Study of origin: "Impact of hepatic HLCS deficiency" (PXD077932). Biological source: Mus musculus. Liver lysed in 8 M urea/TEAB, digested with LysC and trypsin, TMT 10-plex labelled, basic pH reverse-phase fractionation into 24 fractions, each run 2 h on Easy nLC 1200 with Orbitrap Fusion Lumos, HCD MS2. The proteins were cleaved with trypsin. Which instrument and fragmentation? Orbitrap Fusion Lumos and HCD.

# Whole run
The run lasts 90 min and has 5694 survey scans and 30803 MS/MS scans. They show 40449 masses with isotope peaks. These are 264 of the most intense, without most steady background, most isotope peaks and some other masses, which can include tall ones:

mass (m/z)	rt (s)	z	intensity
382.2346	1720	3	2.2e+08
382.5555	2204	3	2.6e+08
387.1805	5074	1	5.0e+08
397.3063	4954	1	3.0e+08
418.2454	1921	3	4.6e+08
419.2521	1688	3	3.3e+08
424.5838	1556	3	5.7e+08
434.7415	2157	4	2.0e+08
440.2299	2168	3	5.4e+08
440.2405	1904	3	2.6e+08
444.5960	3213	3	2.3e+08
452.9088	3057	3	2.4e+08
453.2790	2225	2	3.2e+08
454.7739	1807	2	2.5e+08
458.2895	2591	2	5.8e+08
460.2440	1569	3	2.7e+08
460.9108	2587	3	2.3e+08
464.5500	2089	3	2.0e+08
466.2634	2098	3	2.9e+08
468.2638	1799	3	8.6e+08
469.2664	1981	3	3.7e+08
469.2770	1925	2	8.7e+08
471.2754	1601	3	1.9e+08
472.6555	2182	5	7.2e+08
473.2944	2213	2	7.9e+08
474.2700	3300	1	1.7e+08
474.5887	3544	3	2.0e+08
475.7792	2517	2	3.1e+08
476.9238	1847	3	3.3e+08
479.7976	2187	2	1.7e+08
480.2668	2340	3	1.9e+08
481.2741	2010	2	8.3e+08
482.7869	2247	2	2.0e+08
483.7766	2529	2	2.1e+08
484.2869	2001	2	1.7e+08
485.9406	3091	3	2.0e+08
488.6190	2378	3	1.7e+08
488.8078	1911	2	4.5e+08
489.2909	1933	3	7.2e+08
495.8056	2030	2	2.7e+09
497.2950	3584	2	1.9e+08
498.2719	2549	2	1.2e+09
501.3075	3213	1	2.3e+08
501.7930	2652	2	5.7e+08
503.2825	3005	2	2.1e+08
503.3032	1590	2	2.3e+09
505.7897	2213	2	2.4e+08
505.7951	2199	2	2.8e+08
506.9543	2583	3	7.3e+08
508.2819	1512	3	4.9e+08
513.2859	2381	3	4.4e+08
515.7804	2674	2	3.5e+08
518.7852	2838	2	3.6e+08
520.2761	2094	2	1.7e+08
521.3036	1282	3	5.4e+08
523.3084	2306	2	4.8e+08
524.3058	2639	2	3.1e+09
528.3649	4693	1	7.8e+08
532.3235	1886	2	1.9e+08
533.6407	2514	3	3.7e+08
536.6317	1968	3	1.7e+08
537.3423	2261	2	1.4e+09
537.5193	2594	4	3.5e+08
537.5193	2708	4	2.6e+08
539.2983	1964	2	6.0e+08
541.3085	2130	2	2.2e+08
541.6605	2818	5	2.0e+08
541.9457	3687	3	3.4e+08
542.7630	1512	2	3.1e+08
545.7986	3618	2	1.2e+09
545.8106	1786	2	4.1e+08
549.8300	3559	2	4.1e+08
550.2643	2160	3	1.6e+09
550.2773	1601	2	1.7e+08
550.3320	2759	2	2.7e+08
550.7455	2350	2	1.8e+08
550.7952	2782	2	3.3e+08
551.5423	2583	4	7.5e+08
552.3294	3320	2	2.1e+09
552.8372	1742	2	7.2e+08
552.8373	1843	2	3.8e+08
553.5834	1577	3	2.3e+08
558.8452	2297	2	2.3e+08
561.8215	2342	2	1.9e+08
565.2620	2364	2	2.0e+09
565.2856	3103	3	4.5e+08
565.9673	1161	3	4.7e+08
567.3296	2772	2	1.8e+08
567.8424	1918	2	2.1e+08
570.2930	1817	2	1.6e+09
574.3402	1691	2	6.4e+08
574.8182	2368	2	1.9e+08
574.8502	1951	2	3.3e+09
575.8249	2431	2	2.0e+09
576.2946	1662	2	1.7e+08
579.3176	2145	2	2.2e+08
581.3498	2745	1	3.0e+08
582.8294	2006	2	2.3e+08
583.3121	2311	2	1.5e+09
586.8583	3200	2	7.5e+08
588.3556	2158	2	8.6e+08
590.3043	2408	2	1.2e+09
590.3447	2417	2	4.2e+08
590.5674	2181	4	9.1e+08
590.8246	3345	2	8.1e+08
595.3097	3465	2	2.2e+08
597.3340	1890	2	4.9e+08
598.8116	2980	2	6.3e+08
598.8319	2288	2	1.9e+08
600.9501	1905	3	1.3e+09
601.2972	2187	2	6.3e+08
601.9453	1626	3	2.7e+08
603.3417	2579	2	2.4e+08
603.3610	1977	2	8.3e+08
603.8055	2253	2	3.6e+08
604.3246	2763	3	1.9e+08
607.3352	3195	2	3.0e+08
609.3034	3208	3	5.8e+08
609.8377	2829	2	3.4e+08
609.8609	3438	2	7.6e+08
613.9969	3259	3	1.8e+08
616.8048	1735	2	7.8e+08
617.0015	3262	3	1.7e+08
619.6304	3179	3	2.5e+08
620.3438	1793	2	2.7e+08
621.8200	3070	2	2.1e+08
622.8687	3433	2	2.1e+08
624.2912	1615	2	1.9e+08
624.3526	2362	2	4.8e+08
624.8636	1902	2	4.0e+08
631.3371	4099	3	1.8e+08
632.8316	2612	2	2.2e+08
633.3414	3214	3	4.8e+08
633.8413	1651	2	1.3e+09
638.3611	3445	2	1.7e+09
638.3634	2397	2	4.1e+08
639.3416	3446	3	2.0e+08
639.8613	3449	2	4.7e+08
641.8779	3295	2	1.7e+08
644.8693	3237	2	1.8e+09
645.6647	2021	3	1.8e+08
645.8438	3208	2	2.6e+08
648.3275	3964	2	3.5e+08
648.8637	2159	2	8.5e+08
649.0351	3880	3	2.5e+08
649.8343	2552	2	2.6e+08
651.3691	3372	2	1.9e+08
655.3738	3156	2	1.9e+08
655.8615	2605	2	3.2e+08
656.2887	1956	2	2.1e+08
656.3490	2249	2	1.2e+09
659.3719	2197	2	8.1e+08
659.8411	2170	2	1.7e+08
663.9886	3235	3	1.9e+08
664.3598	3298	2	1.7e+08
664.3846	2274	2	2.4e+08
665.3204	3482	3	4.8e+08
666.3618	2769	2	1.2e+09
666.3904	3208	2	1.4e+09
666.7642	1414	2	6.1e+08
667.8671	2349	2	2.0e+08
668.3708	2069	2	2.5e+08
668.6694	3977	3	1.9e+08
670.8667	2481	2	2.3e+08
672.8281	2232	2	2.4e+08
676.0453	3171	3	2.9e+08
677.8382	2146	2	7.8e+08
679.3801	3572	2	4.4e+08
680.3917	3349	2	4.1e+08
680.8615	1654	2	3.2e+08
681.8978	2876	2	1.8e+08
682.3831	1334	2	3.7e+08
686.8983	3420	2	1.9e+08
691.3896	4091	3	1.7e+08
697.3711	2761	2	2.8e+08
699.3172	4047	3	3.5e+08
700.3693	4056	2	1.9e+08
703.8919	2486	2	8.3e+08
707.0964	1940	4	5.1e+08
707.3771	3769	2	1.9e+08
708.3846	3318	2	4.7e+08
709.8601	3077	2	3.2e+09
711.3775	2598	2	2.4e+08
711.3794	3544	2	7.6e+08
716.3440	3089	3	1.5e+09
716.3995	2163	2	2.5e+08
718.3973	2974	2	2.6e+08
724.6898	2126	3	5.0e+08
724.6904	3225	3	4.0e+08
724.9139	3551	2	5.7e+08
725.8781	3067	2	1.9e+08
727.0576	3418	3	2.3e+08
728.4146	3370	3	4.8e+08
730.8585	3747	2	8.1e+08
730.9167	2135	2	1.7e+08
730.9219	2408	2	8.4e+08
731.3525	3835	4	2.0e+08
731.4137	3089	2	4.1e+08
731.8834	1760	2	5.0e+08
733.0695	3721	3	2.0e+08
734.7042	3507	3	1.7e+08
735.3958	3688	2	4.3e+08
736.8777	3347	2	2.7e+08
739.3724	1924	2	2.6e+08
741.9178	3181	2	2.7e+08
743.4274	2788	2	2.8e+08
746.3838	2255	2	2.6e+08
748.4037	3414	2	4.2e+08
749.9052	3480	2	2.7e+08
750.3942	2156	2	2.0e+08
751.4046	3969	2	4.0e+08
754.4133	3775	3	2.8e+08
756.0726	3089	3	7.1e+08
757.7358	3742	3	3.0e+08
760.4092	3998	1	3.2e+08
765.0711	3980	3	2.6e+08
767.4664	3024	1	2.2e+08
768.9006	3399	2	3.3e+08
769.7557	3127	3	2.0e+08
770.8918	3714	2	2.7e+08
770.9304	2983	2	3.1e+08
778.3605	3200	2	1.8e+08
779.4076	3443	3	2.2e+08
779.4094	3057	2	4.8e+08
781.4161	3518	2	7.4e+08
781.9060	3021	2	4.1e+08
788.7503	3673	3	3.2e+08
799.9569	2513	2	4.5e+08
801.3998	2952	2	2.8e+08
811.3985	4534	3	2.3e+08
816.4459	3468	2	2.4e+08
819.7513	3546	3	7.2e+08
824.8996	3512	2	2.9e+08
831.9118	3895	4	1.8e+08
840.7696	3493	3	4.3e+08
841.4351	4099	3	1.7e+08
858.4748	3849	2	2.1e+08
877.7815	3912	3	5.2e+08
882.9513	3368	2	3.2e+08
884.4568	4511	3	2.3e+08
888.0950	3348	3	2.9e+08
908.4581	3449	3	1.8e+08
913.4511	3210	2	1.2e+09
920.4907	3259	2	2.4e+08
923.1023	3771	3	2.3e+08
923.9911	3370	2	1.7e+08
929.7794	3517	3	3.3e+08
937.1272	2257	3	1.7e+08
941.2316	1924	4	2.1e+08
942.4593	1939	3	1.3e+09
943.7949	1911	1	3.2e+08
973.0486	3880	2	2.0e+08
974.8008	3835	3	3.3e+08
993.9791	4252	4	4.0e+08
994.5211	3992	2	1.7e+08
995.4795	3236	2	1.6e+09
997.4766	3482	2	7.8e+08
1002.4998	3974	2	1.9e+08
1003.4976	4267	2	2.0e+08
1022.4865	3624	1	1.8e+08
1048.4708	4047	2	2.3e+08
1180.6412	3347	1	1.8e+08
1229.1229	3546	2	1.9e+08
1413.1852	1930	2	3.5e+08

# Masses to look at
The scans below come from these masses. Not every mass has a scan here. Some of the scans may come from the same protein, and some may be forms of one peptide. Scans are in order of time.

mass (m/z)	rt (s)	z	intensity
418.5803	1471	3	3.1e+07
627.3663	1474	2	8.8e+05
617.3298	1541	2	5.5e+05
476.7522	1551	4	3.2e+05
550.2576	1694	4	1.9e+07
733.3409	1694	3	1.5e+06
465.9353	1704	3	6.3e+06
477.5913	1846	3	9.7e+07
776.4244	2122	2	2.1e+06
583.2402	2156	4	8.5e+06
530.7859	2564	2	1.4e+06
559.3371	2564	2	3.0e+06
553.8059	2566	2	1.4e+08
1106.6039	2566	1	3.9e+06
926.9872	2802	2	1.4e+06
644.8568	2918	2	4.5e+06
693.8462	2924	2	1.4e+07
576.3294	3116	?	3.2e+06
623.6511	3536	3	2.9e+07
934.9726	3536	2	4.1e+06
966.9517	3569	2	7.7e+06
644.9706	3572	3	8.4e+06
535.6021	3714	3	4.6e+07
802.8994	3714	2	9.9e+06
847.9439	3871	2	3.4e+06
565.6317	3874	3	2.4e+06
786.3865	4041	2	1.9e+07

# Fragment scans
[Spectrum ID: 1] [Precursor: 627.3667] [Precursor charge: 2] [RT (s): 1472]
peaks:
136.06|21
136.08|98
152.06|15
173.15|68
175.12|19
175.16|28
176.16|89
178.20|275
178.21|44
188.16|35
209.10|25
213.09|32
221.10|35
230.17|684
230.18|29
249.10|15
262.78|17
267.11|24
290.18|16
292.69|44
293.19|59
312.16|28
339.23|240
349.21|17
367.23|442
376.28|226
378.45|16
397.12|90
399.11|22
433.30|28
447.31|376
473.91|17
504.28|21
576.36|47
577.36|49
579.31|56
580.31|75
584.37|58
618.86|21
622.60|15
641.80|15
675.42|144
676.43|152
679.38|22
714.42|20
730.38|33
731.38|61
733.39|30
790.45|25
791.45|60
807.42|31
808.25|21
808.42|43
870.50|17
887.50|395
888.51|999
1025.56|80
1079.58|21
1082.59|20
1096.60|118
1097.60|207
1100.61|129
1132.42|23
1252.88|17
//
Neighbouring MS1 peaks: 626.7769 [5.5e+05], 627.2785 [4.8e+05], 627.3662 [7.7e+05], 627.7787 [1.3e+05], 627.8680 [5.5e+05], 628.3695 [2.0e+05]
Fragment assignments: 376.28 y1 +K(+229.16); 447.31 y2 +A; 576.36 y3 +E; 675.42 y4 +V; 790.45 y5 +D; 887.50 y6 +P; 367.23 b1 +(+229.16)-H; 579.31 b3 +PD; 807.42 b5 +VE; 339.23 a1; 312.16 int. PDV; 230.17 intact tag
First choice: (+229.16)-HPDVEAK(+229.16) (high, 99%)
From: Cytochrome P450 2A12 (Cyp2a12, P56593)

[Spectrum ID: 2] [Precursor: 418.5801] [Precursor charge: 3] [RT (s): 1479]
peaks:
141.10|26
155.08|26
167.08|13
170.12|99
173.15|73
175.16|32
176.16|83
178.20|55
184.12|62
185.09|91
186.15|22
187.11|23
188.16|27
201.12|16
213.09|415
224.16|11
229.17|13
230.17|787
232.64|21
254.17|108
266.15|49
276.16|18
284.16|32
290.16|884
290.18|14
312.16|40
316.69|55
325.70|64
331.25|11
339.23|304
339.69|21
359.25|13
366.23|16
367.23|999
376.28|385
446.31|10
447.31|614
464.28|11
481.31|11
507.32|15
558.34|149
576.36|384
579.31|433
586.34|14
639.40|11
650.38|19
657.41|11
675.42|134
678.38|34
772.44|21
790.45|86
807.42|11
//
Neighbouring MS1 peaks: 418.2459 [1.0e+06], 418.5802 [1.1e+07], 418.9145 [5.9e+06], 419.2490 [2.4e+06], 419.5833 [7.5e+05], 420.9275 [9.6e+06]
Same neutral mass as scan 1, at another charge and at about the same time. The peaks in common include that scan's b1, b3, b5, y1, y2, y3, y4 and y5.
Fragment assignments: 376.28 y1 +K(+229.16); 447.31 y2 +A; 224.16 y2++; 576.36 y3 +E; 675.42 y4 +V; 790.45 y5 +D; 367.23 b1 +(+229.16)-H; 184.12 b1++; 464.28 b2 +P; 232.64 b2++; 579.31 b3 +D; 290.16 b3++; 678.38 b4 +V; 339.69 b4++; 807.42 b5 +E; 359.25 y1-NH3; 558.34 y3-H2O; 657.41 y4-H2O; 772.44 y5-H2O; 339.23 a1; 650.38 a4; 185.09 int. PD-CO; 213.09 int. PD; 312.16 int. PDV; 230.17 intact tag
First choice: (+229.16)-HPDVEAK(+229.16) (high, 99%)
From: Cytochrome P450 2A12 (Cyp2a12, P56593)

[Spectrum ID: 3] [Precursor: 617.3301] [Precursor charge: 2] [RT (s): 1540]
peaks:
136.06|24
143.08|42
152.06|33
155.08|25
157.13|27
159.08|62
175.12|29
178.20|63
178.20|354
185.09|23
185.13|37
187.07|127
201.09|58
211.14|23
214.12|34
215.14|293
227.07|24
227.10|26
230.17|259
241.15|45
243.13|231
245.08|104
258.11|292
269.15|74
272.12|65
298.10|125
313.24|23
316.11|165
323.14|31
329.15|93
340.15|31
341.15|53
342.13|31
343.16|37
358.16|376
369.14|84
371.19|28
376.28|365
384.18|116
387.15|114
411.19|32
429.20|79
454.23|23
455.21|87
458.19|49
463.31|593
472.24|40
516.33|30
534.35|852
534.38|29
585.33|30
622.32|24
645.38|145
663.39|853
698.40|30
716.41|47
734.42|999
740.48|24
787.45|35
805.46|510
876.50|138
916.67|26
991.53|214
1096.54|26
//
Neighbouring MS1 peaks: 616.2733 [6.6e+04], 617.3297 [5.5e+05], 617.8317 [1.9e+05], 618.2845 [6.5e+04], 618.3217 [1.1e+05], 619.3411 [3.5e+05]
Fragment assignments: 376.28 y1 +K(+229.16); 463.31 y2 +S; 534.35 y3 +A; 663.39 y4 +E; 734.42 y5 +A; 805.46 y6 +A; 876.50 y7 +A; 991.53 y8 +D; 243.13 b2 +LE; 358.16 b3 +D; 429.20 b4 +A; 516.33 y3-H2O; 645.38 y4-H2O; 716.41 y5-H2O; 787.45 y6-H2O; 340.15 b3-H2O; 411.19 b4-H2O; 215.14 a2; 143.08 int. AA; 159.08 int. AS; 187.07 int. DA; 201.09 int. AE; 214.12 int. AAA; 227.07 int. ED-H2O; 245.08 int. ED; 258.11 int. DAA; 272.12 int. AAE; 298.10 int. EDA-H2O; 316.11 int. EDA; 329.15 int. DAAA; 343.16 int. AAAE; 387.15 int. EDAA; 230.17 intact tag
First choice: LEDAAAEASK(+229.16) (high, 99%)
From: Serine/threonine-protein kinase MRCK beta (Cdc42bpb, Q7TT50)

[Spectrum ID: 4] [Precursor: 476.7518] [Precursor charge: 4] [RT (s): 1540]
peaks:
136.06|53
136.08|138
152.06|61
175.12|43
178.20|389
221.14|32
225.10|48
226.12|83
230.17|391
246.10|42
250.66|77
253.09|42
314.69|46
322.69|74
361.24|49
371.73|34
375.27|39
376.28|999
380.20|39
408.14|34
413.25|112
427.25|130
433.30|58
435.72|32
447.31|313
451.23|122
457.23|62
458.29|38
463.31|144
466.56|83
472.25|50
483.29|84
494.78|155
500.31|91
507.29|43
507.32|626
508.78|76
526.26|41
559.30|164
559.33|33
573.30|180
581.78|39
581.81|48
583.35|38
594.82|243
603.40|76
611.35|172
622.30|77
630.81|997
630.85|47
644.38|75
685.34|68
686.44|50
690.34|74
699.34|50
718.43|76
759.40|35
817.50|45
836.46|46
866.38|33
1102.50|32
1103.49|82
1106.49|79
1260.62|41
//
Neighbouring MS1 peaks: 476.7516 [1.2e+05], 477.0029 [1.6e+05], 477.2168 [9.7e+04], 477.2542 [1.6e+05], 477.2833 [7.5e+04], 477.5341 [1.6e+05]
Fragment assignments: 376.28 y1 +K(+229.16); 507.32 y2 +M; 644.38 y3 +H; 322.69 y3++; 759.40 y4 +D; 380.20 y4++; 526.26 y6++ +YE; 500.31 b2 +(+229.16)-NR; 250.66 b2++; 314.69 b3++ +Q; 427.25 b5++ +PQ; 508.78 b6++ +Y; 573.30 b7++ +E; 1260.62 b8 +D; 630.81 b8++; 699.34 b9++ +H; 466.56 b9+++; 435.72 y5-H2O++; 581.78 y7-NH3++; 483.29 b2-NH3; 611.35 b3-NH3; 836.46 b5-NH3; 622.30 b8-NH3++; 690.34 b9-H2O++; 472.25 prec-H2O++++; 225.10 int. DH-CO; 226.12 int. QP; 253.09 int. DH; 408.14 int. YED; 136.08 imm Y; 230.17 intact tag
First choice: (+229.16)-NRQPQYEDHMK(+229.16) (high, 99%)
From: Cytochrome P450 2A12 (Cyp2a12, P56593)

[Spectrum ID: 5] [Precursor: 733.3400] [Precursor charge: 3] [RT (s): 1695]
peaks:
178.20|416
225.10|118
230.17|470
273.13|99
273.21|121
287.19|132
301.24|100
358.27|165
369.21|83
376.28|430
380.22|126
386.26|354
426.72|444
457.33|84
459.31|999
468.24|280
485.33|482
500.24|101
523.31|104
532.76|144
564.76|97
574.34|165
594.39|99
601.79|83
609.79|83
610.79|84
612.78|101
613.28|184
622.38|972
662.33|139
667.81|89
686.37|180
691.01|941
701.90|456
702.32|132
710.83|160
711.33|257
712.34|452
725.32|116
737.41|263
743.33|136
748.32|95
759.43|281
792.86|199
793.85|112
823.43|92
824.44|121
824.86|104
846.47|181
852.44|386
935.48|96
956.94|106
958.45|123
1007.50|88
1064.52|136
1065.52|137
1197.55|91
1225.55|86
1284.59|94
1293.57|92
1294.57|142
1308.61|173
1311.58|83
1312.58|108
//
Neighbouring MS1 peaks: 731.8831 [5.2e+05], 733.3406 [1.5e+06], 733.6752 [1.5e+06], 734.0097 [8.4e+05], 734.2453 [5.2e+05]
Fragment assignments: 376.28 y1 +K(+229.16); 523.31 y2 +M(+15.99); 686.37 y3 +Y; 823.43 y4 +H; 287.19 b1 +(+229.16)-G; 386.26 b2 +V; 485.33 b3 +V; 737.41 b5 +HD; 369.21 b5++; 852.44 b6 +D; 426.72 b6++; 500.24 b7++ +M(+15.99); 564.76 b8++ +E; 459.31 y2-CH4SO; 622.38 y3-CH4SO; 759.43 y4-CH4SO; 846.47 y5-CH4SO; 935.48 b7-CH4SO; 1064.52 b8-CH4SO; 1311.58 b10-CH4SO; 358.27 a2; 457.33 a3; 824.44 a6; 230.17 intact tag; 1065.52 b8-CH4SO isotope; 1312.58 b10-CH4SO isotope
First choice: (+229.16)-GVVHDDM(+15.99)EC(+57.02)SHYM(+15.99)K(+229.16) (high, 99%)
From: Methionine aminopeptidase 2 (Metap2, O08663)

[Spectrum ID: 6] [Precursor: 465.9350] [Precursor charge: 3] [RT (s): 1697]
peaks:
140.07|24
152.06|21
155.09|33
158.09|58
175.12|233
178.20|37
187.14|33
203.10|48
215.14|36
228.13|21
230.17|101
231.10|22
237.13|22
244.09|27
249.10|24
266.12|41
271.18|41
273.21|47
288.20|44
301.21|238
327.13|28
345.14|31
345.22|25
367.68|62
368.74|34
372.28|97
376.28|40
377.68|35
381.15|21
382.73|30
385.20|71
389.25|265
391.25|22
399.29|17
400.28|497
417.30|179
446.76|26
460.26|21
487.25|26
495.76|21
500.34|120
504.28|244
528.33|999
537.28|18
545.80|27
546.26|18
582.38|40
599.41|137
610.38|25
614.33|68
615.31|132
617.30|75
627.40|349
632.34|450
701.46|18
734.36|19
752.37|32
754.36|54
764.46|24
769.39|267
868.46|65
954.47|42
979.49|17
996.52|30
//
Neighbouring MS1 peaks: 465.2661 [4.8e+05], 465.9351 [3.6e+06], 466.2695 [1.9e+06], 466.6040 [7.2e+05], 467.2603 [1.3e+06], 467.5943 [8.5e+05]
Fragment assignments: 175.12 y1 +R; 288.20 y2 +L; 389.25 y3 +T; 504.28 y4 +D; 632.34 y5 +Q; 769.39 y6 +H; 385.20 y6++; 868.46 y7 +V; 996.52 y8 +Q; 301.21 b1 +(+229.16)-A; 400.28 b2 +V; 528.33 b3 +Q; 627.40 b4 +V; 764.46 b5 +H; 382.73 b5++; 446.76 b6++ +Q; 158.09 y1-NH3; 271.18 y2-NH3; 487.25 y4-NH3; 614.33 y5-H2O; 615.31 y5-NH3; 752.37 y6-NH3; 979.49 y8-NH3; 610.38 b4-NH3; 495.76 b7-NH3++; 545.80 b8-H2O++; 273.21 a1; 372.28 a2; 500.34 a3; 599.41 a4; 460.26 prec-NH3+++; 187.14 int. TL-CO; 215.14 int. TL; 228.13 int. VQ; 237.13 int. VH; 244.09 int. QD; 266.12 int. HQ; 327.13 int. QDT-H2O; 345.14 int. QDT; 381.15 int. HQD; 230.17 intact tag
First choice: (+229.16)-AVQVHQDTLR (high, 99%)
From: Protein argonaute-2 (Ago2, Q8CJG0) (or a close relative)

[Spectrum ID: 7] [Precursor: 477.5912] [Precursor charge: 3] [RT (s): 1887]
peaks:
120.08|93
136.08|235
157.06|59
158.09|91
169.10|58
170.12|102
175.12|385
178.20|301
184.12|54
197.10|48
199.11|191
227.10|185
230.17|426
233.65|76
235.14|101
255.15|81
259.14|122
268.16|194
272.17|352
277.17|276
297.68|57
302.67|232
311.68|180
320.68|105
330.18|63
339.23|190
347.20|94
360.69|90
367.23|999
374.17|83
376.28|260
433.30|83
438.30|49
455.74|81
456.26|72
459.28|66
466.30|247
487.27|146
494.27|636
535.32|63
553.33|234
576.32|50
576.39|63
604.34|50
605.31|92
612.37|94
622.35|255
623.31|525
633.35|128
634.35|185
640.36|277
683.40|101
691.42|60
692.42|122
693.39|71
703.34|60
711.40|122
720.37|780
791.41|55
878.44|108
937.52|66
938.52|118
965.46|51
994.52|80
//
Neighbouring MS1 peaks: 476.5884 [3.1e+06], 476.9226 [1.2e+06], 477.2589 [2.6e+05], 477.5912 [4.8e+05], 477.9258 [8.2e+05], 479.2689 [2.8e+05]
Fragment assignments: 175.12 y1 +R; 347.20 y3 +AT; 494.27 y4 +F; 623.31 y5 +E; 720.37 y6 +P; 360.69 y6++; 791.41 y7 +A; 878.44 y8 +S; 965.46 y9 +S; 367.23 b1 +(+229.16)-H; 184.12 b1++; 466.30 b2 +V; 233.65 b2++; 553.33 b3 +S; 277.17 b3++; 640.36 b4 +S; 320.68 b4++; 711.40 b5 +A; 158.09 y1-NH3; 259.14 y2-NH3; 330.18 y3-NH3; 605.31 y5-H2O; 703.34 y6-NH3; 535.32 b3-H2O; 268.16 b3-H2O++; 622.35 b4-H2O; 311.68 b4-H2O++; 693.39 b5-H2O; 339.23 a1; 438.30 a2; 612.37 a4; 683.40 a5; 169.10 int. AP; 199.11 int. PE-CO; 227.10 int. PE; 374.17 int. PEF; 120.08 imm F; 230.17 intact tag
First choice: (+229.16)-HVSSAPEFATR (high, 99%)
From: Mitochondrial nicotinamide adenine dinucleotide transporter SLC25A51 (Slc25a51, Q5HZI9)

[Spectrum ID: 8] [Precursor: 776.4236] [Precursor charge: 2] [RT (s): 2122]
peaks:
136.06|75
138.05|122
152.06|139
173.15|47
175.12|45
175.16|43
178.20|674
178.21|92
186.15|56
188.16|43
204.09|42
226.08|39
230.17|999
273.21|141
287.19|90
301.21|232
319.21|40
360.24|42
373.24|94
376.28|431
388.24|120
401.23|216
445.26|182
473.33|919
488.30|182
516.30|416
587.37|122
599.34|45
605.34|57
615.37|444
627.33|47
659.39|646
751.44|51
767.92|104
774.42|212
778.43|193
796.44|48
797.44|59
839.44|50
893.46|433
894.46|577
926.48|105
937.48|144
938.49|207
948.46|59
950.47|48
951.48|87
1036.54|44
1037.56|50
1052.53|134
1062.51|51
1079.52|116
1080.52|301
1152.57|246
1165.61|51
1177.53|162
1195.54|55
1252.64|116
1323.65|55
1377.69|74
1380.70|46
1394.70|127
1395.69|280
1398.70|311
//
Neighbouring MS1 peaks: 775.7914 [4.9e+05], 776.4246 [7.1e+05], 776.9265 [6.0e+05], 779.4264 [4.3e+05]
Fragment assignments: 376.28 y1 +K(+229.16); 473.33 y2 +P; 659.39 y4 +GE; 774.42 y5 +N(+0.98); 937.48 y6 +Y; 1036.54 y7 +V; 301.21 b1 +(+229.16)-A; 388.24 b2 +S; 445.26 b3 +G; 516.30 b4 +A; 615.37 b5 +V; 778.43 b6 +Y; 893.46 b7 +N(+0.98); 950.47 b8 +G; 1079.52 b9 +E; 273.21 a1; 360.24 a2; 488.30 a4; 587.37 a5; 767.92 prec-NH3++; 230.17 intact tag
First choice: (+229.16)-ASGAVYN(+0.98)GEPK(+229.16) (high, 99%)
From: Sphingosine-1-phosphate lyase 1 (Sgpl1, Q8R0X7)

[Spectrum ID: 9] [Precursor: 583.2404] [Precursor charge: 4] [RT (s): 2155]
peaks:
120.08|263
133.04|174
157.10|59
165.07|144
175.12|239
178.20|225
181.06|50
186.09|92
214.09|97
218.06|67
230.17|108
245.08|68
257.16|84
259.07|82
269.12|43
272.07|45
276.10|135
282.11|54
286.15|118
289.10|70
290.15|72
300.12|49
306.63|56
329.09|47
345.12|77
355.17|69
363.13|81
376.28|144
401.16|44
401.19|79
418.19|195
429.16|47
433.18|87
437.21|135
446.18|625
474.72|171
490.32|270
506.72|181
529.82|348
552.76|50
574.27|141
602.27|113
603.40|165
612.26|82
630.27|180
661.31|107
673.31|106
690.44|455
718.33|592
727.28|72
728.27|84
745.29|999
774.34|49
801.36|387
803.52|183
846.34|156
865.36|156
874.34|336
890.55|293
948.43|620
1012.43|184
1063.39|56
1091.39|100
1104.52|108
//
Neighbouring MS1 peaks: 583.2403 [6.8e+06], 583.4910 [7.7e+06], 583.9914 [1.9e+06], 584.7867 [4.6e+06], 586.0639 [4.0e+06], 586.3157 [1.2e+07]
Fragment assignments: 175.12 y1 +R; 290.15 y2 +D; 437.21 y3 +F; 574.27 y4 +H; 661.31 y5 +S; 718.33 y6 +G; 865.36 y7 +M(+15.99); 433.18 y7++; 1012.43 y8 +F; 506.72 y8++; 286.15 b2 +RE; 446.18 b3 +C(+57.02); 630.27 b5 +PS; 745.29 b6 +D; 874.34 b7 +E; 1091.39 b9 +C(+57.02)G; 801.36 y7-CH4SO; 401.19 y7-CH4SO++; 948.43 y8-CH4SO; 474.72 y8-CH4SO++; 1104.52 y10-CH4SO; 269.12 b2-NH3; 429.16 b3-NH3; 612.26 b5-H2O; 306.63 b5-H2O++; 727.28 b6-H2O; 728.27 b6-NH3; 418.19 a3; 602.27 a5; 846.34 a7; 1063.39 a9; 157.10 int. GV; 186.09 int. GAG; 218.06 int. C(+57.02)G; 245.08 int. DE; 282.11 int. PSD-H2O; 289.10 int. C(+57.02)GA; 300.12 int. PSD; 345.12 int. C(+57.02)PS; 120.08 imm F; 133.04 imm C(cam)
First choice: REC(+57.02)PSDEC(+57.02)GAGVFM(+15.99)GSHFDR (high, 99%)
From: Ubiquitin-ribosomal protein eS31 fusion protein (Rps27a, P62983)

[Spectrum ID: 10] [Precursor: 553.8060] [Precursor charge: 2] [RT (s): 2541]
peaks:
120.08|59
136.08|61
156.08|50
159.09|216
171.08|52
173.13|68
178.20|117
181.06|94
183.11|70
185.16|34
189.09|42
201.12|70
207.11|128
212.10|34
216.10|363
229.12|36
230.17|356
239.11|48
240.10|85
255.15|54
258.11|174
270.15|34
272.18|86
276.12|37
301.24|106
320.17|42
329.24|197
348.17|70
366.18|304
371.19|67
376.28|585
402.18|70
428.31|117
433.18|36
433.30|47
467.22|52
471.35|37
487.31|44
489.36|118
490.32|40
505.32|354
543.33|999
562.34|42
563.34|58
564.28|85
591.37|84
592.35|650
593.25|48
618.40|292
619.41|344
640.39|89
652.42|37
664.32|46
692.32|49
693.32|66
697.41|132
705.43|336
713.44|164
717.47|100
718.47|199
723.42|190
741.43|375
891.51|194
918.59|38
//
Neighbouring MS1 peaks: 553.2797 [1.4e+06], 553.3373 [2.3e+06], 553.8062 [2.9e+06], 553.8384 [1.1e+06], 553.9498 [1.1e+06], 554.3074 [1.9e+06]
Fragment assignments: 376.28 y1 +K(+229.16); 505.32 y2 +E; 592.35 y3 +S; 705.43 y4 +L; 891.51 y5 +W; 216.10 b2 +SQ; 402.18 b3 +W; 487.31 y2-H2O; 159.09 imm W; 230.17 intact tag
First choice: SQWLSEK(+229.16) (high, 98%)
From: Glutathione S-transferase Mu 3 (Gstm3, P19639) (or a close relative)

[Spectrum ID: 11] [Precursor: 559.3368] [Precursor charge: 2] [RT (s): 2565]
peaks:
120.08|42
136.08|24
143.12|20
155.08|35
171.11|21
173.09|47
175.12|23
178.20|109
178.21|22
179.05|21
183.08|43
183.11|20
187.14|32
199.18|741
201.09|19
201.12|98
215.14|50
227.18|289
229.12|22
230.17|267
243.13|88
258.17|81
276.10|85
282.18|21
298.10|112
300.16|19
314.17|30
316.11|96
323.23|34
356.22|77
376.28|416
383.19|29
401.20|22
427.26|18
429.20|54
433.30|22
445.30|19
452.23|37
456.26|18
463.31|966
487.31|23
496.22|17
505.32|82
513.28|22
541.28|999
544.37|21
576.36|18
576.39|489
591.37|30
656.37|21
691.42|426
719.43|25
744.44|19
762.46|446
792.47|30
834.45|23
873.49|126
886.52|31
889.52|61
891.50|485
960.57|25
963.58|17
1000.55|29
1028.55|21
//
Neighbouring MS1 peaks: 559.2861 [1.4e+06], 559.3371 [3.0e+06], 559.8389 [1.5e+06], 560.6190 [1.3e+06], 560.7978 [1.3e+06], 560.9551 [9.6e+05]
Fragment assignments: 376.28 y1 +K(+229.16); 463.31 y2 +S; 576.39 y3 +I; 691.42 y4 +D; 762.46 y5 +A; 891.50 y6 +E; 227.18 b2 +LI; 356.22 b3 +E; 427.26 b4 +A; 445.30 y2-H2O; 744.44 y5-H2O; 873.49 y6-H2O; 199.18 a2; 173.09 int. EA-CO; 183.08 int. EA-H2O; 183.11 int. IS-H2O; 201.09 int. EA; 201.12 int. IS; 215.14 int. IE-CO; 229.12 int. DI; 243.13 int. IE; 298.10 int. EAD-H2O; 300.16 int. ADI; 314.17 int. IEA; 316.11 int. EAD; 429.20 int. IEAD; 230.17 intact tag
First choice: LIEADISK(+229.16) (high, 99%)
From: CDK5 regulatory subunit-associated protein 3 (Cdk5rap3, Q99LM2)

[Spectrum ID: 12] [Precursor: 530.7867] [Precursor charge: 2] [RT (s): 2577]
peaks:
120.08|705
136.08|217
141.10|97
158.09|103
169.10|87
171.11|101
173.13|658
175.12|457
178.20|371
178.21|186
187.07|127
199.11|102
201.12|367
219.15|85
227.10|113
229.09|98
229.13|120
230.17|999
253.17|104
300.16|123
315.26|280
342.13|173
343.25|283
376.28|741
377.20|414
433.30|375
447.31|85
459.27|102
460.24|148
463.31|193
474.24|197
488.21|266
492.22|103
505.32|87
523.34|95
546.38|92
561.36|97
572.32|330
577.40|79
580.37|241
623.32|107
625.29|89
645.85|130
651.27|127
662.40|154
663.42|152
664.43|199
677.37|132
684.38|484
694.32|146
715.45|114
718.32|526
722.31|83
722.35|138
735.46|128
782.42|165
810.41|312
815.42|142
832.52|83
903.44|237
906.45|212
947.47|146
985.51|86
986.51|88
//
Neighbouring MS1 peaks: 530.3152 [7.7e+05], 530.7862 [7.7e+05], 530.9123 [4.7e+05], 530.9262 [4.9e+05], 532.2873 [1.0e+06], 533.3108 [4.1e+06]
Fragment assignments: 175.12 y1 +R; 377.20 y3 +MA; 492.22 y4 +D; 718.32 y6 +PE; 343.25 b1 +(+229.16)-L; 684.38 b4 +PED; 815.42 b5 +M; 158.09 y1-NH3; 229.13 y2-NH3; 315.26 a1; 342.13 int. PED; 230.17 intact tag
First choice: (+229.16)-LPEDMAR (high, 99%)
From: Serine/threonine-protein kinase MRCK beta (Cdc42bpb, Q7TT50)

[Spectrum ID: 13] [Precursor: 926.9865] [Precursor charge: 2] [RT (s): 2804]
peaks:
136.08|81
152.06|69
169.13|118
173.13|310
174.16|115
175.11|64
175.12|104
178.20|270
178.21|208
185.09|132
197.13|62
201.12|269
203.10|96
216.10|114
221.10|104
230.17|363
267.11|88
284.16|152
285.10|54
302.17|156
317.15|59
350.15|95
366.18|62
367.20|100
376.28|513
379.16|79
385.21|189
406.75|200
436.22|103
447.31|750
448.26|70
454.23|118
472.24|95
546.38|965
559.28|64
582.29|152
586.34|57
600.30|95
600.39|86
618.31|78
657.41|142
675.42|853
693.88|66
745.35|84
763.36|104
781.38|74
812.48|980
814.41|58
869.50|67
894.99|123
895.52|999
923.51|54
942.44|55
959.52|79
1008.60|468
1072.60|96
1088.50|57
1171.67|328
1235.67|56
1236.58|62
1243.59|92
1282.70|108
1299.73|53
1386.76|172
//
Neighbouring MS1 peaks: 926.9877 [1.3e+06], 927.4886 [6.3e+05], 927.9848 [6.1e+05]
Fragment assignments: 376.28 y1 +K(+229.16); 447.31 y2 +A; 546.38 y3 +V; 675.42 y4 +E; 812.48 y5 +H; 959.52 y6 +M(+15.99); 1072.60 y7 +L; 1235.67 y8 +Y; 201.12 b2 +SL; 302.17 b3 +T; 618.31 b6 +TSQ; 781.38 b7 +Y; 657.41 y4-H2O; 895.52 y6-CH4SO; 1008.60 y7-CH4SO; 1171.67 y8-CH4SO; 1299.73 y9-CH4SO; 1386.76 y10-CH4SO; 284.16 b3-H2O; 385.21 b4-H2O; 472.24 b5-H2O; 600.30 b6-H2O; 763.36 b7-H2O; 1243.59 b11-CH4SO; 173.13 a2; 894.99 prec-CH4SO++; 175.11 int. TT-CO; 185.09 int. TT-H2O; 203.10 int. TT; 216.10 int. SQ; 267.11 int. HE; 285.10 int. M(+15.99)H; 317.15 int. TSQ; 366.18 int. HEV; 379.16 int. SQY; 136.08 imm Y; 230.17 intact tag
First choice: SLTTSQYLM(+15.99)HEVAK(+229.16) (high, 99%)
From: Constitutive coactivator of PPAR-gamma-like protein 1 (FAM120A, Q6A0A9)

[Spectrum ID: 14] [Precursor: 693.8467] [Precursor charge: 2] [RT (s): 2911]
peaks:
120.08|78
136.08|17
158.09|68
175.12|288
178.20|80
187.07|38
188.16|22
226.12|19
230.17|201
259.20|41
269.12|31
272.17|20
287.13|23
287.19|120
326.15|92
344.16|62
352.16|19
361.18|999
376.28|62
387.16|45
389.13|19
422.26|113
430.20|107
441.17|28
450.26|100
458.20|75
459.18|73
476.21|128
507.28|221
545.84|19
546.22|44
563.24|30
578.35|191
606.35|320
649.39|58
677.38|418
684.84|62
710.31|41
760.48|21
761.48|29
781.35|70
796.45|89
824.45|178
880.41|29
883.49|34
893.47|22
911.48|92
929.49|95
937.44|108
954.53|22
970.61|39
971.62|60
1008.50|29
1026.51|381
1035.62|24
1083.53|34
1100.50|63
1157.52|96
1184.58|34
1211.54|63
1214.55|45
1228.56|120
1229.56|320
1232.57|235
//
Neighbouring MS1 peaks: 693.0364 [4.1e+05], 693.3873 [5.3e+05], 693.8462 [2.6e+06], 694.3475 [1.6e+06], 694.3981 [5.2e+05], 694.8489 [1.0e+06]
Fragment assignments: 175.12 y1 +R; 361.18 y3 +GE; 476.21 y4 +N(+0.98); 563.24 y5 +S; 710.31 y6 +F; 781.35 y7 +A; 880.41 y8 +V; 937.44 y9 +G; 1100.50 y10 +Y; 287.19 b1 +(+229.16)-G; 450.26 b2 +Y; 507.28 b3 +G; 606.35 b4 +V; 677.38 b5 +A; 824.45 b6 +F; 911.48 b7 +S; 1026.51 b8 +N(+0.98); 1083.53 b9 +G; 158.09 y1-NH3; 287.13 y2-NH3; 344.16 y3-NH3; 458.20 y4-H2O; 459.18 y4-NH3; 546.22 y5-NH3; 893.47 b7-H2O; 1008.50 b8-H2O; 259.20 a1; 422.26 a2; 578.35 a4; 649.39 a5; 796.45 a6; 883.49 a7; 684.84 prec-H2O++; 187.07 int. GE; 389.13 int. SN(+0.98)GE; 120.08 imm F; 136.08 imm Y; 230.17 intact tag
First choice: (+229.16)-GYGVAFSN(+0.98)GER (high, 99%)
From: Cytochrome P450 2A12 (Cyp2a12, P56593)

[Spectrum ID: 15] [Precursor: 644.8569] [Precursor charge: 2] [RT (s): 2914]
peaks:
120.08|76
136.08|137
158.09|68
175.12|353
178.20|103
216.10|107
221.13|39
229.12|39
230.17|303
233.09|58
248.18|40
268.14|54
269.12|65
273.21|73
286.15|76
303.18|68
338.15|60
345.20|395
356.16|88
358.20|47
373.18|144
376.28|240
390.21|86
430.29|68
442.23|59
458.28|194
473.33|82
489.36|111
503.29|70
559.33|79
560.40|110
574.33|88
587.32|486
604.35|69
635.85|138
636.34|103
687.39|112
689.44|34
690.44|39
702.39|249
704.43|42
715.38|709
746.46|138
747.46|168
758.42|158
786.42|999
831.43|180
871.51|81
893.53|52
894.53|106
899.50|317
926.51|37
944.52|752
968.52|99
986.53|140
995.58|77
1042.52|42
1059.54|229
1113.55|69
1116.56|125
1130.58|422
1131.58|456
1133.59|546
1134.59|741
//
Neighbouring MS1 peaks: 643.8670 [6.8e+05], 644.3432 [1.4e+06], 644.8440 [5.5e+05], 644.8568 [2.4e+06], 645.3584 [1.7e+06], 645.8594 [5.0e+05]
Fragment assignments: 175.12 y1 +R; 303.18 y2 +Q; 390.21 y3 +S; 503.29 y4 +I; 574.33 y5 +A; 702.39 y6 +Q; 831.43 y7 +E; 944.52 y8 +L; 345.20 b1 +(+229.16)-D; 458.28 b2 +L; 587.32 b3 +E; 715.38 b4 +Q; 786.42 b5 +A; 899.50 b6 +I; 986.53 b7 +S; 158.09 y1-NH3; 286.15 y2-NH3; 373.18 y3-NH3; 926.51 y8-H2O; 968.52 b7-H2O; 430.29 a2; 559.33 a3; 687.39 a4; 758.42 a5; 871.51 a6; 635.85 prec-H2O++; 636.34 prec-NH3++; 216.10 int. SQ; 442.23 int. LEQA; 230.17 intact tag
First choice: (+229.16)-DLEQAISQR (high, 99%)
From: Transcription factor p65 (Rela, Q04207)

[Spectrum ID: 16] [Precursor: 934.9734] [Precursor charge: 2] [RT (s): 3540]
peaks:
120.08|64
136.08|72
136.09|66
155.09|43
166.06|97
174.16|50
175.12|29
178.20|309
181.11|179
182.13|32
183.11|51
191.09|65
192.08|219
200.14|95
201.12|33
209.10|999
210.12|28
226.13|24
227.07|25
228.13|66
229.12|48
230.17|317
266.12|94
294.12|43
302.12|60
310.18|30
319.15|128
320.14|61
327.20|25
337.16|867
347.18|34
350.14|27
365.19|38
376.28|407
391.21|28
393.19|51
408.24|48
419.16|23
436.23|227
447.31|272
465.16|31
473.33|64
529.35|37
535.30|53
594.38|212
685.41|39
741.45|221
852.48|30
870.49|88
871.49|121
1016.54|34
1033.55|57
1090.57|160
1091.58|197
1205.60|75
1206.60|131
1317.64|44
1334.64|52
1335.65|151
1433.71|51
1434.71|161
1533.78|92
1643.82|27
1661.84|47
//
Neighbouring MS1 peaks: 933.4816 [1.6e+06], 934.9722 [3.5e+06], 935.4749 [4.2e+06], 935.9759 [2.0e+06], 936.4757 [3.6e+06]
Fragment assignments: 376.28 y1 +K(+229.16); 447.31 y2 +A; 594.38 y3 +F; 741.45 y4 +F; 870.49 y5 +E; 1033.55 y6 +Y; 1090.57 y7 +G; 1205.60 y8 +D; 1334.64 y9 +E; 1433.71 y10 +V; 209.10 b2 +AH; 337.16 b3 +Q; 436.23 b4 +V; 535.30 b5 +V; 852.48 y5-H2O; 1643.82 y12-NH3; 191.09 b2-H2O; 319.15 b3-H2O; 320.14 b3-NH3; 181.11 a2; 408.24 a4; 200.14 int. QV-CO; 201.12 int. VE-CO; 228.13 int. QV; 229.12 int. VE; 266.12 int. HQ; 327.20 int. QVV; 350.14 int. GYE; 365.19 int. HQV; 465.16 int. EDGY; 120.08 imm F; 136.08 imm Y; 230.17 intact tag; 1091.58 y7 isotope
First choice: AHQVVEDGYEFFAK(+229.16) (high, 99%)
From: Serine/threonine-protein phosphatase PP1-alpha catalytic subunit (Ppp1ca, P62137) (or a close relative)

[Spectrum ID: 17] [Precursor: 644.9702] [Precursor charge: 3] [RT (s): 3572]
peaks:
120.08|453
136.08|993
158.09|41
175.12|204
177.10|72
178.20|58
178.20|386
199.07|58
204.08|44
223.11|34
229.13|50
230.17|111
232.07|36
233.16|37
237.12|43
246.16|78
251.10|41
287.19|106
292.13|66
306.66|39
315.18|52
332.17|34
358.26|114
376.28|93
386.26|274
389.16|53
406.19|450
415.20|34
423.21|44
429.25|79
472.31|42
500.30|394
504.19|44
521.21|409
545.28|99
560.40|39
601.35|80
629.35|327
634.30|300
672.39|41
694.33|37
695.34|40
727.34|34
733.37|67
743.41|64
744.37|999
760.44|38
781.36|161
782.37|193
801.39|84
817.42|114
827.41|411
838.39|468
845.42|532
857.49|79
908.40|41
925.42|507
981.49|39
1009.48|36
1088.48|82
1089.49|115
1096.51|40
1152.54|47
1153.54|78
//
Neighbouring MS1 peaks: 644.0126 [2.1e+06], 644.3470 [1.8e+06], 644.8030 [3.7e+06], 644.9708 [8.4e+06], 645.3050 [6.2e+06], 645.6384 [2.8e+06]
Fragment assignments: 175.12 y1 +R; 246.16 y2 +A; 406.19 y3 +C(+57.02); 521.21 y4 +D; 634.30 y5 +L; 781.36 y6 +F; 838.39 y7 +G; 925.42 y8 +S; 1088.48 y9 +Y; 287.19 b1 +(+229.16)-G; 386.26 b2 +V; 500.30 b3 +N; 629.35 b4 +E; 744.37 b5 +D; 845.42 b6 +T; 1152.54 b9 +YSG; 158.09 y1-NH3; 229.13 y2-NH3; 389.16 y3-NH3; 504.19 y4-NH3; 908.40 y8-NH3; 727.34 b5-NH3; 827.41 b6-H2O; 358.26 a2; 472.31 a3; 601.35 a4; 817.42 a6; 204.08 int. C(+57.02)A-CO; 223.11 int. YS-CO; 232.07 int. C(+57.02)A; 251.10 int. YS; 292.13 int. SGF; 120.08 imm F; 136.08 imm Y; 230.17 intact tag
First choice: (+229.16)-GVNEDTYSGFLDC(+57.02)AR (high, 99%)
From: Mitochondrial glutamate carrier 1 (Slc25a22, Q9D6M3)

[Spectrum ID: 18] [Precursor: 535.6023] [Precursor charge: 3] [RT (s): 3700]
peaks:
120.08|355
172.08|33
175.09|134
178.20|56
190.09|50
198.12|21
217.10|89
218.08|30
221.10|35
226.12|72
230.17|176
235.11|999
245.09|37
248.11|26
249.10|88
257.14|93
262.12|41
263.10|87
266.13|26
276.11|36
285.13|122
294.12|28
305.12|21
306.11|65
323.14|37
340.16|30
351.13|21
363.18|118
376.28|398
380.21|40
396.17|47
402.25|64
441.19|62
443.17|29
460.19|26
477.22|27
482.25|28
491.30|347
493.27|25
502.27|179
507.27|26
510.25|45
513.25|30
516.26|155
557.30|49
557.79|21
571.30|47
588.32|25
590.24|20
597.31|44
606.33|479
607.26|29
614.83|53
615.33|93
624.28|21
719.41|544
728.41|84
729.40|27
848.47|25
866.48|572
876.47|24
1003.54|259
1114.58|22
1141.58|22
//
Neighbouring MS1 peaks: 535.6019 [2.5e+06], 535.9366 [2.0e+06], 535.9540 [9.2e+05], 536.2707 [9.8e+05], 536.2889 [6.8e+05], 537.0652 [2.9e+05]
Fragment assignments: 376.28 y1 +K(+229.16); 491.30 y2 +D; 606.33 y3 +D; 719.41 y4 +L; 866.48 y5 +F; 1003.54 y6 +H; 502.27 y6++; 614.83 y8++ +PQ; 263.10 b2 +DF; 588.32 y3-H2O; 848.47 y5-H2O; 493.27 y6-H2O++; 1114.58 y7-NH3; 557.30 y7-H2O++; 557.79 y7-NH3++; 245.09 b2-H2O; 235.11 a2; 198.12 int. PQ-CO; 226.12 int. PQ; 257.14 int. HF-CO; 262.12 int. FN; 266.13 int. QH; 285.13 int. HF; 340.16 int. NPQ; 363.18 int. PQH; 477.22 int. NPQH; 510.25 int. PQHF; 513.25 int. HFLD; 120.08 imm F; 230.17 intact tag
First choice: DFNPQHFLDDK(+229.16) (high, 99%)
From: Cytochrome P450 2A12 (Cyp2a12, P56593)

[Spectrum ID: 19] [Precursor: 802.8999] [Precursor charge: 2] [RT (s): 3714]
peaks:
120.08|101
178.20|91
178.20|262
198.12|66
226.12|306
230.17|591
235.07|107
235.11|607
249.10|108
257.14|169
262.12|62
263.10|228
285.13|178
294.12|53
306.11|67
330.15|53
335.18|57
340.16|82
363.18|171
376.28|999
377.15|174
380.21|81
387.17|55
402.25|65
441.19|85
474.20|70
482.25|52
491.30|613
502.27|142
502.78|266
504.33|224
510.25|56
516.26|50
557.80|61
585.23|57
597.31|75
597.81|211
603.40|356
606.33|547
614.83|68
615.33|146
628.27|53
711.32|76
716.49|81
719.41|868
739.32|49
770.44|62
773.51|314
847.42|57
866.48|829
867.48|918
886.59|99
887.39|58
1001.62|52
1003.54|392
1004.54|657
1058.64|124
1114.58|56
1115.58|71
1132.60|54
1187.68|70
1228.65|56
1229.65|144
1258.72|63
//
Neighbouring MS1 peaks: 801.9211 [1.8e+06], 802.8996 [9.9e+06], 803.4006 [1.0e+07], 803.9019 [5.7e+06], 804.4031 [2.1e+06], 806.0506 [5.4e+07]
Same neutral mass as scan 18, in a different charge state and at about the same time. Recurring here: scan 18's y1, y2, y3, y4, y5, y6, y6++ and y8++.
Fragment assignments: 376.28 y1 +K(+229.16); 491.30 y2 +D; 606.33 y3 +D; 719.41 y4 +L; 866.48 y5 +F; 1003.54 y6 +H; 502.27 y6++; 1228.65 y8 +PQ; 614.83 y8++; 263.10 b2 +DF; 377.15 b3 +N; 474.20 b4 +P; 739.32 b6 +QH; 1114.58 y7-NH3; 585.23 b5-NH3; 235.11 a2; 711.32 a6; 198.12 int. PQ-CO; 226.12 int. PQ; 257.14 int. HF-CO; 262.12 int. FN; 285.13 int. HF; 340.16 int. NPQ; 363.18 int. PQH; 510.25 int. PQHF; 120.08 imm F; 230.17 intact tag; 867.48 y5 isotope; 1115.58 y7-NH3 isotope
First choice: DFNPQHFLDDK(+229.16) (high, 99%)
From: Cytochrome P450 2A12 (Cyp2a12, P56593)

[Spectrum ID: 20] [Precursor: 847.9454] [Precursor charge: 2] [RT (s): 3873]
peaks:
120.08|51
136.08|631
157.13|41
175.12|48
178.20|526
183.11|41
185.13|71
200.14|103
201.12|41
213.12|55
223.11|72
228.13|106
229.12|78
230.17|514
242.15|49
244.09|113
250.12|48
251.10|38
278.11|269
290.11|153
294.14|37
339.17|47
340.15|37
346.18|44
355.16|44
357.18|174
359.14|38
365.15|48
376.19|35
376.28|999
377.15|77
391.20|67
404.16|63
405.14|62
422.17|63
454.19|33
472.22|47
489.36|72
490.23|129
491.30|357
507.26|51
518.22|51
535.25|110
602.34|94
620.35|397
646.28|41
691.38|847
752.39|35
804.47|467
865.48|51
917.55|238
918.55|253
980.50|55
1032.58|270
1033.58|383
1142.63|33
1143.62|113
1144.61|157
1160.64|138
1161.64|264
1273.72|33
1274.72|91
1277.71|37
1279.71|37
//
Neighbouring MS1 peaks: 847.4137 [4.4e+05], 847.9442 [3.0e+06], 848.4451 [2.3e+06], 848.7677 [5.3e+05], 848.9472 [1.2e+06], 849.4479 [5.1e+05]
Fragment assignments: 376.28 y1 +K(+229.16); 491.30 y2 +D; 620.35 y3 +E; 691.38 y4 +A; 804.47 y5 +L; 917.55 y6 +L; 1032.58 y7 +D; 1160.64 y8 +Q; 1273.72 y9 +L; 422.17 b4; 535.25 b5 +L; 602.34 y3-H2O; 1142.63 y8-H2O; 1143.62 y8-NH3; 290.11 b3-H2O; 404.16 b4-H2O; 405.14 b4-NH3; 518.22 b5-NH3; 646.28 b6-NH3; 507.26 a5; 157.13 int. LA-CO; 185.13 int. LA; 200.14 int. NL-CO; 201.12 int. DL-CO; 223.11 int. SY-CO; 228.13 int. NL; 229.12 int. DL; 242.15 int. LQ; 244.09 int. QD; 250.12 int. YN-CO; 251.10 int. SY; 278.11 int. YN; 357.18 int. LQD; 365.15 int. SYN; 391.20 int. YNL; 136.08 imm Y; 230.17 intact tag; 918.55 y6 isotope; 1144.61 y8-NH3 isotope
First choice: GSYNLQDLLAEDK(+229.16) (high, 99%)
From: Angiotensinogen (Agt, P11859)

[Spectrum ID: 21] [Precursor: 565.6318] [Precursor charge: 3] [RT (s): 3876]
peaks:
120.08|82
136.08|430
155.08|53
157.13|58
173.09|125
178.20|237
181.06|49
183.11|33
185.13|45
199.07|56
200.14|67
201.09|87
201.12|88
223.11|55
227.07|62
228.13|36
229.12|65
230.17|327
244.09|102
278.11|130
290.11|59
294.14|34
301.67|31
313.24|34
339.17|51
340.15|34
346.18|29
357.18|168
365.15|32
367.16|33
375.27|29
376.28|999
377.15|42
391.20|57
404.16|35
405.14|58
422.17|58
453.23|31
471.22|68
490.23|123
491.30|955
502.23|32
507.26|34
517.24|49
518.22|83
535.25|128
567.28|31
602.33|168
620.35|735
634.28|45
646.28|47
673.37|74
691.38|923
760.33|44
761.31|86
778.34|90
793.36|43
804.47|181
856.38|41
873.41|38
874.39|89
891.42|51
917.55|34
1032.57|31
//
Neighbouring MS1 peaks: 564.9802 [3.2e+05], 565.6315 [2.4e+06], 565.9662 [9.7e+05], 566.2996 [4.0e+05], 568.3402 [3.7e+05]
Same neutral mass as scan 20, in a different charge state and at about the same time. Recurring here: that scan's b5, y1, y2, y3, y4, y5, y6 and y7.
Fragment assignments: 376.28 y1 +K(+229.16); 491.30 y2 +D; 620.35 y3 +E; 691.38 y4 +A; 804.47 y5 +L; 917.55 y6 +L; 1032.57 y7 +D; 422.17 b4; 535.25 b5 +L; 778.34 b7 +QD; 891.42 b8 +L; 602.33 y3-H2O; 301.67 y3-H2O++; 673.37 y4-H2O; 290.11 b3-H2O; 404.16 b4-H2O; 405.14 b4-NH3; 517.24 b5-H2O; 518.22 b5-NH3; 646.28 b6-NH3; 760.33 b7-H2O; 761.31 b7-NH3; 873.41 b8-H2O; 874.39 b8-NH3; 507.26 a5; 157.13 int. LA-CO; 173.09 int. AE-CO; 185.13 int. LA; 200.14 int. NL-CO; 201.09 int. AE; 201.12 int. DL-CO; 228.13 int. NL; 229.12 int. DL; 244.09 int. QD; 278.11 int. YN; 357.18 int. LQD; 365.15 int. SYN; 391.20 int. YNL; 471.22 int. NLQD; 136.08 imm Y; 230.17 intact tag
First choice: GSYNLQDLLAEDK(+229.16) (high, 99%)
From: Angiotensinogen (Agt, P11859)

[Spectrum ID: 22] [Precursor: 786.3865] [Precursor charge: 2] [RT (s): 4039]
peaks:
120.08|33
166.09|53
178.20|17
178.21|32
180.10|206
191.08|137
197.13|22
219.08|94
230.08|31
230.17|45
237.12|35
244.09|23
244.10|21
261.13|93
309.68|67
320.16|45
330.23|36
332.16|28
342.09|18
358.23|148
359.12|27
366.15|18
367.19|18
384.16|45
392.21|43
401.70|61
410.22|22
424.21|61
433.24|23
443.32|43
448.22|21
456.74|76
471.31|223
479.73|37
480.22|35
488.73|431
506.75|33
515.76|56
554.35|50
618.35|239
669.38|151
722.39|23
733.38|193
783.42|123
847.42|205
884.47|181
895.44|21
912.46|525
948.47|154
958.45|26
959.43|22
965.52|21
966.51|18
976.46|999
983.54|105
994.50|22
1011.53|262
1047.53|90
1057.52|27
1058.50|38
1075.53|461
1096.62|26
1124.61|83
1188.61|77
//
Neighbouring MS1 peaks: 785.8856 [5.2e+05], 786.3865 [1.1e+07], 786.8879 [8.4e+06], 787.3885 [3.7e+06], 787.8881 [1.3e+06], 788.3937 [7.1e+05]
Fragment assignments: no assignments
First choice: unidentified

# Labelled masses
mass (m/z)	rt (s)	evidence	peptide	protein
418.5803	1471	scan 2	(+229.16)-HPDVEAK(+229.16)	Cyp2a12
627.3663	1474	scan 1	(+229.16)-HPDVEAK(+229.16)	Cyp2a12
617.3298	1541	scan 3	LEDAAAEASK(+229.16)	Cdc42bpb
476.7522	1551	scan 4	(+229.16)-NRQPQYEDHMK(+229.16)	Cyp2a12
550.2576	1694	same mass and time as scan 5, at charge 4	(+229.16)-GVVHDDM(+15.99)EC(+57.02)SHYM(+15.99)K(+229.16)	Metap2
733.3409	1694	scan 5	(+229.16)-GVVHDDM(+15.99)EC(+57.02)SHYM(+15.99)K(+229.16)	Metap2
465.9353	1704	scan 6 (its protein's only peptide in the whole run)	(+229.16)-AVQVHQDTLR	Ago2 (or a close relative) (rests on one peptide)
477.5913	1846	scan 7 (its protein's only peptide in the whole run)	(+229.16)-HVSSAPEFATR	Slc25a51 (rests on one peptide)
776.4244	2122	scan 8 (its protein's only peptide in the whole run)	(+229.16)-ASGAVYN(+0.98)GEPK(+229.16)	Sgpl1 (rests on one peptide)
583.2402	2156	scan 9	REC(+57.02)PSDEC(+57.02)GAGVFM(+15.99)GSHFDR	Rps27a
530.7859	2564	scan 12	(+229.16)-LPEDMAR	Cdc42bpb
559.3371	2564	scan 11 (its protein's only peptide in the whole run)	LIEADISK(+229.16)	Cdk5rap3 (rests on one peptide)
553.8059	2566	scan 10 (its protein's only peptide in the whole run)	SQWLSEK(+229.16)	Gstm3 (or a close relative) (rests on one peptide)
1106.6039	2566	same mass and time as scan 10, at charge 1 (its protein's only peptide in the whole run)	SQWLSEK(+229.16)	Gstm3 (or a close relative) (rests on one peptide)
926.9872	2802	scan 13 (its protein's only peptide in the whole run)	SLTTSQYLM(+15.99)HEVAK(+229.16)	FAM120A (rests on one peptide)
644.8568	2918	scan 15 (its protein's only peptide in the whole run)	(+229.16)-DLEQAISQR	Rela (rests on one peptide)
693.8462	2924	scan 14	(+229.16)-GYGVAFSN(+0.98)GER	Cyp2a12
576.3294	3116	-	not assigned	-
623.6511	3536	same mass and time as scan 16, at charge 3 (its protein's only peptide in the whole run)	AHQVVEDGYEFFAK(+229.16)	Ppp1ca (or a close relative) (rests on one peptide)
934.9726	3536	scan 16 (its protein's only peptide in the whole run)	AHQVVEDGYEFFAK(+229.16)	Ppp1ca (or a close relative) (rests on one peptide)
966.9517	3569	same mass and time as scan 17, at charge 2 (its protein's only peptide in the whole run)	(+229.16)-GVNEDTYSGFLDC(+57.02)AR	Slc25a22 (rests on one peptide)
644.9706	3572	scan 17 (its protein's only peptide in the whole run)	(+229.16)-GVNEDTYSGFLDC(+57.02)AR	Slc25a22 (rests on one peptide)
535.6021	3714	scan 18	DFNPQHFLDDK(+229.16)	Cyp2a12
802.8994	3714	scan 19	DFNPQHFLDDK(+229.16)	Cyp2a12
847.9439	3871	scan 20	GSYNLQDLLAEDK(+229.16)	Agt
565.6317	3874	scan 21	GSYNLQDLLAEDK(+229.16)	Agt
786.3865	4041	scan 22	not assigned	-

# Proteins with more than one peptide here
- Scans 1, 2, 4, 14, 18 and 19: 4 peptides of Cytochrome P450 2A12 (Cyp2a12, P56593). These scans cover residues 112-122, 318-324, 336-346 and 408-418 of its 492 residues.
- Scans 3 and 12: 2 peptides of Serine/threonine-protein kinase MRCK beta (Cdc42bpb, Q7TT50). These scans cover residues 172-178 and 633-642 of its 1713 residues.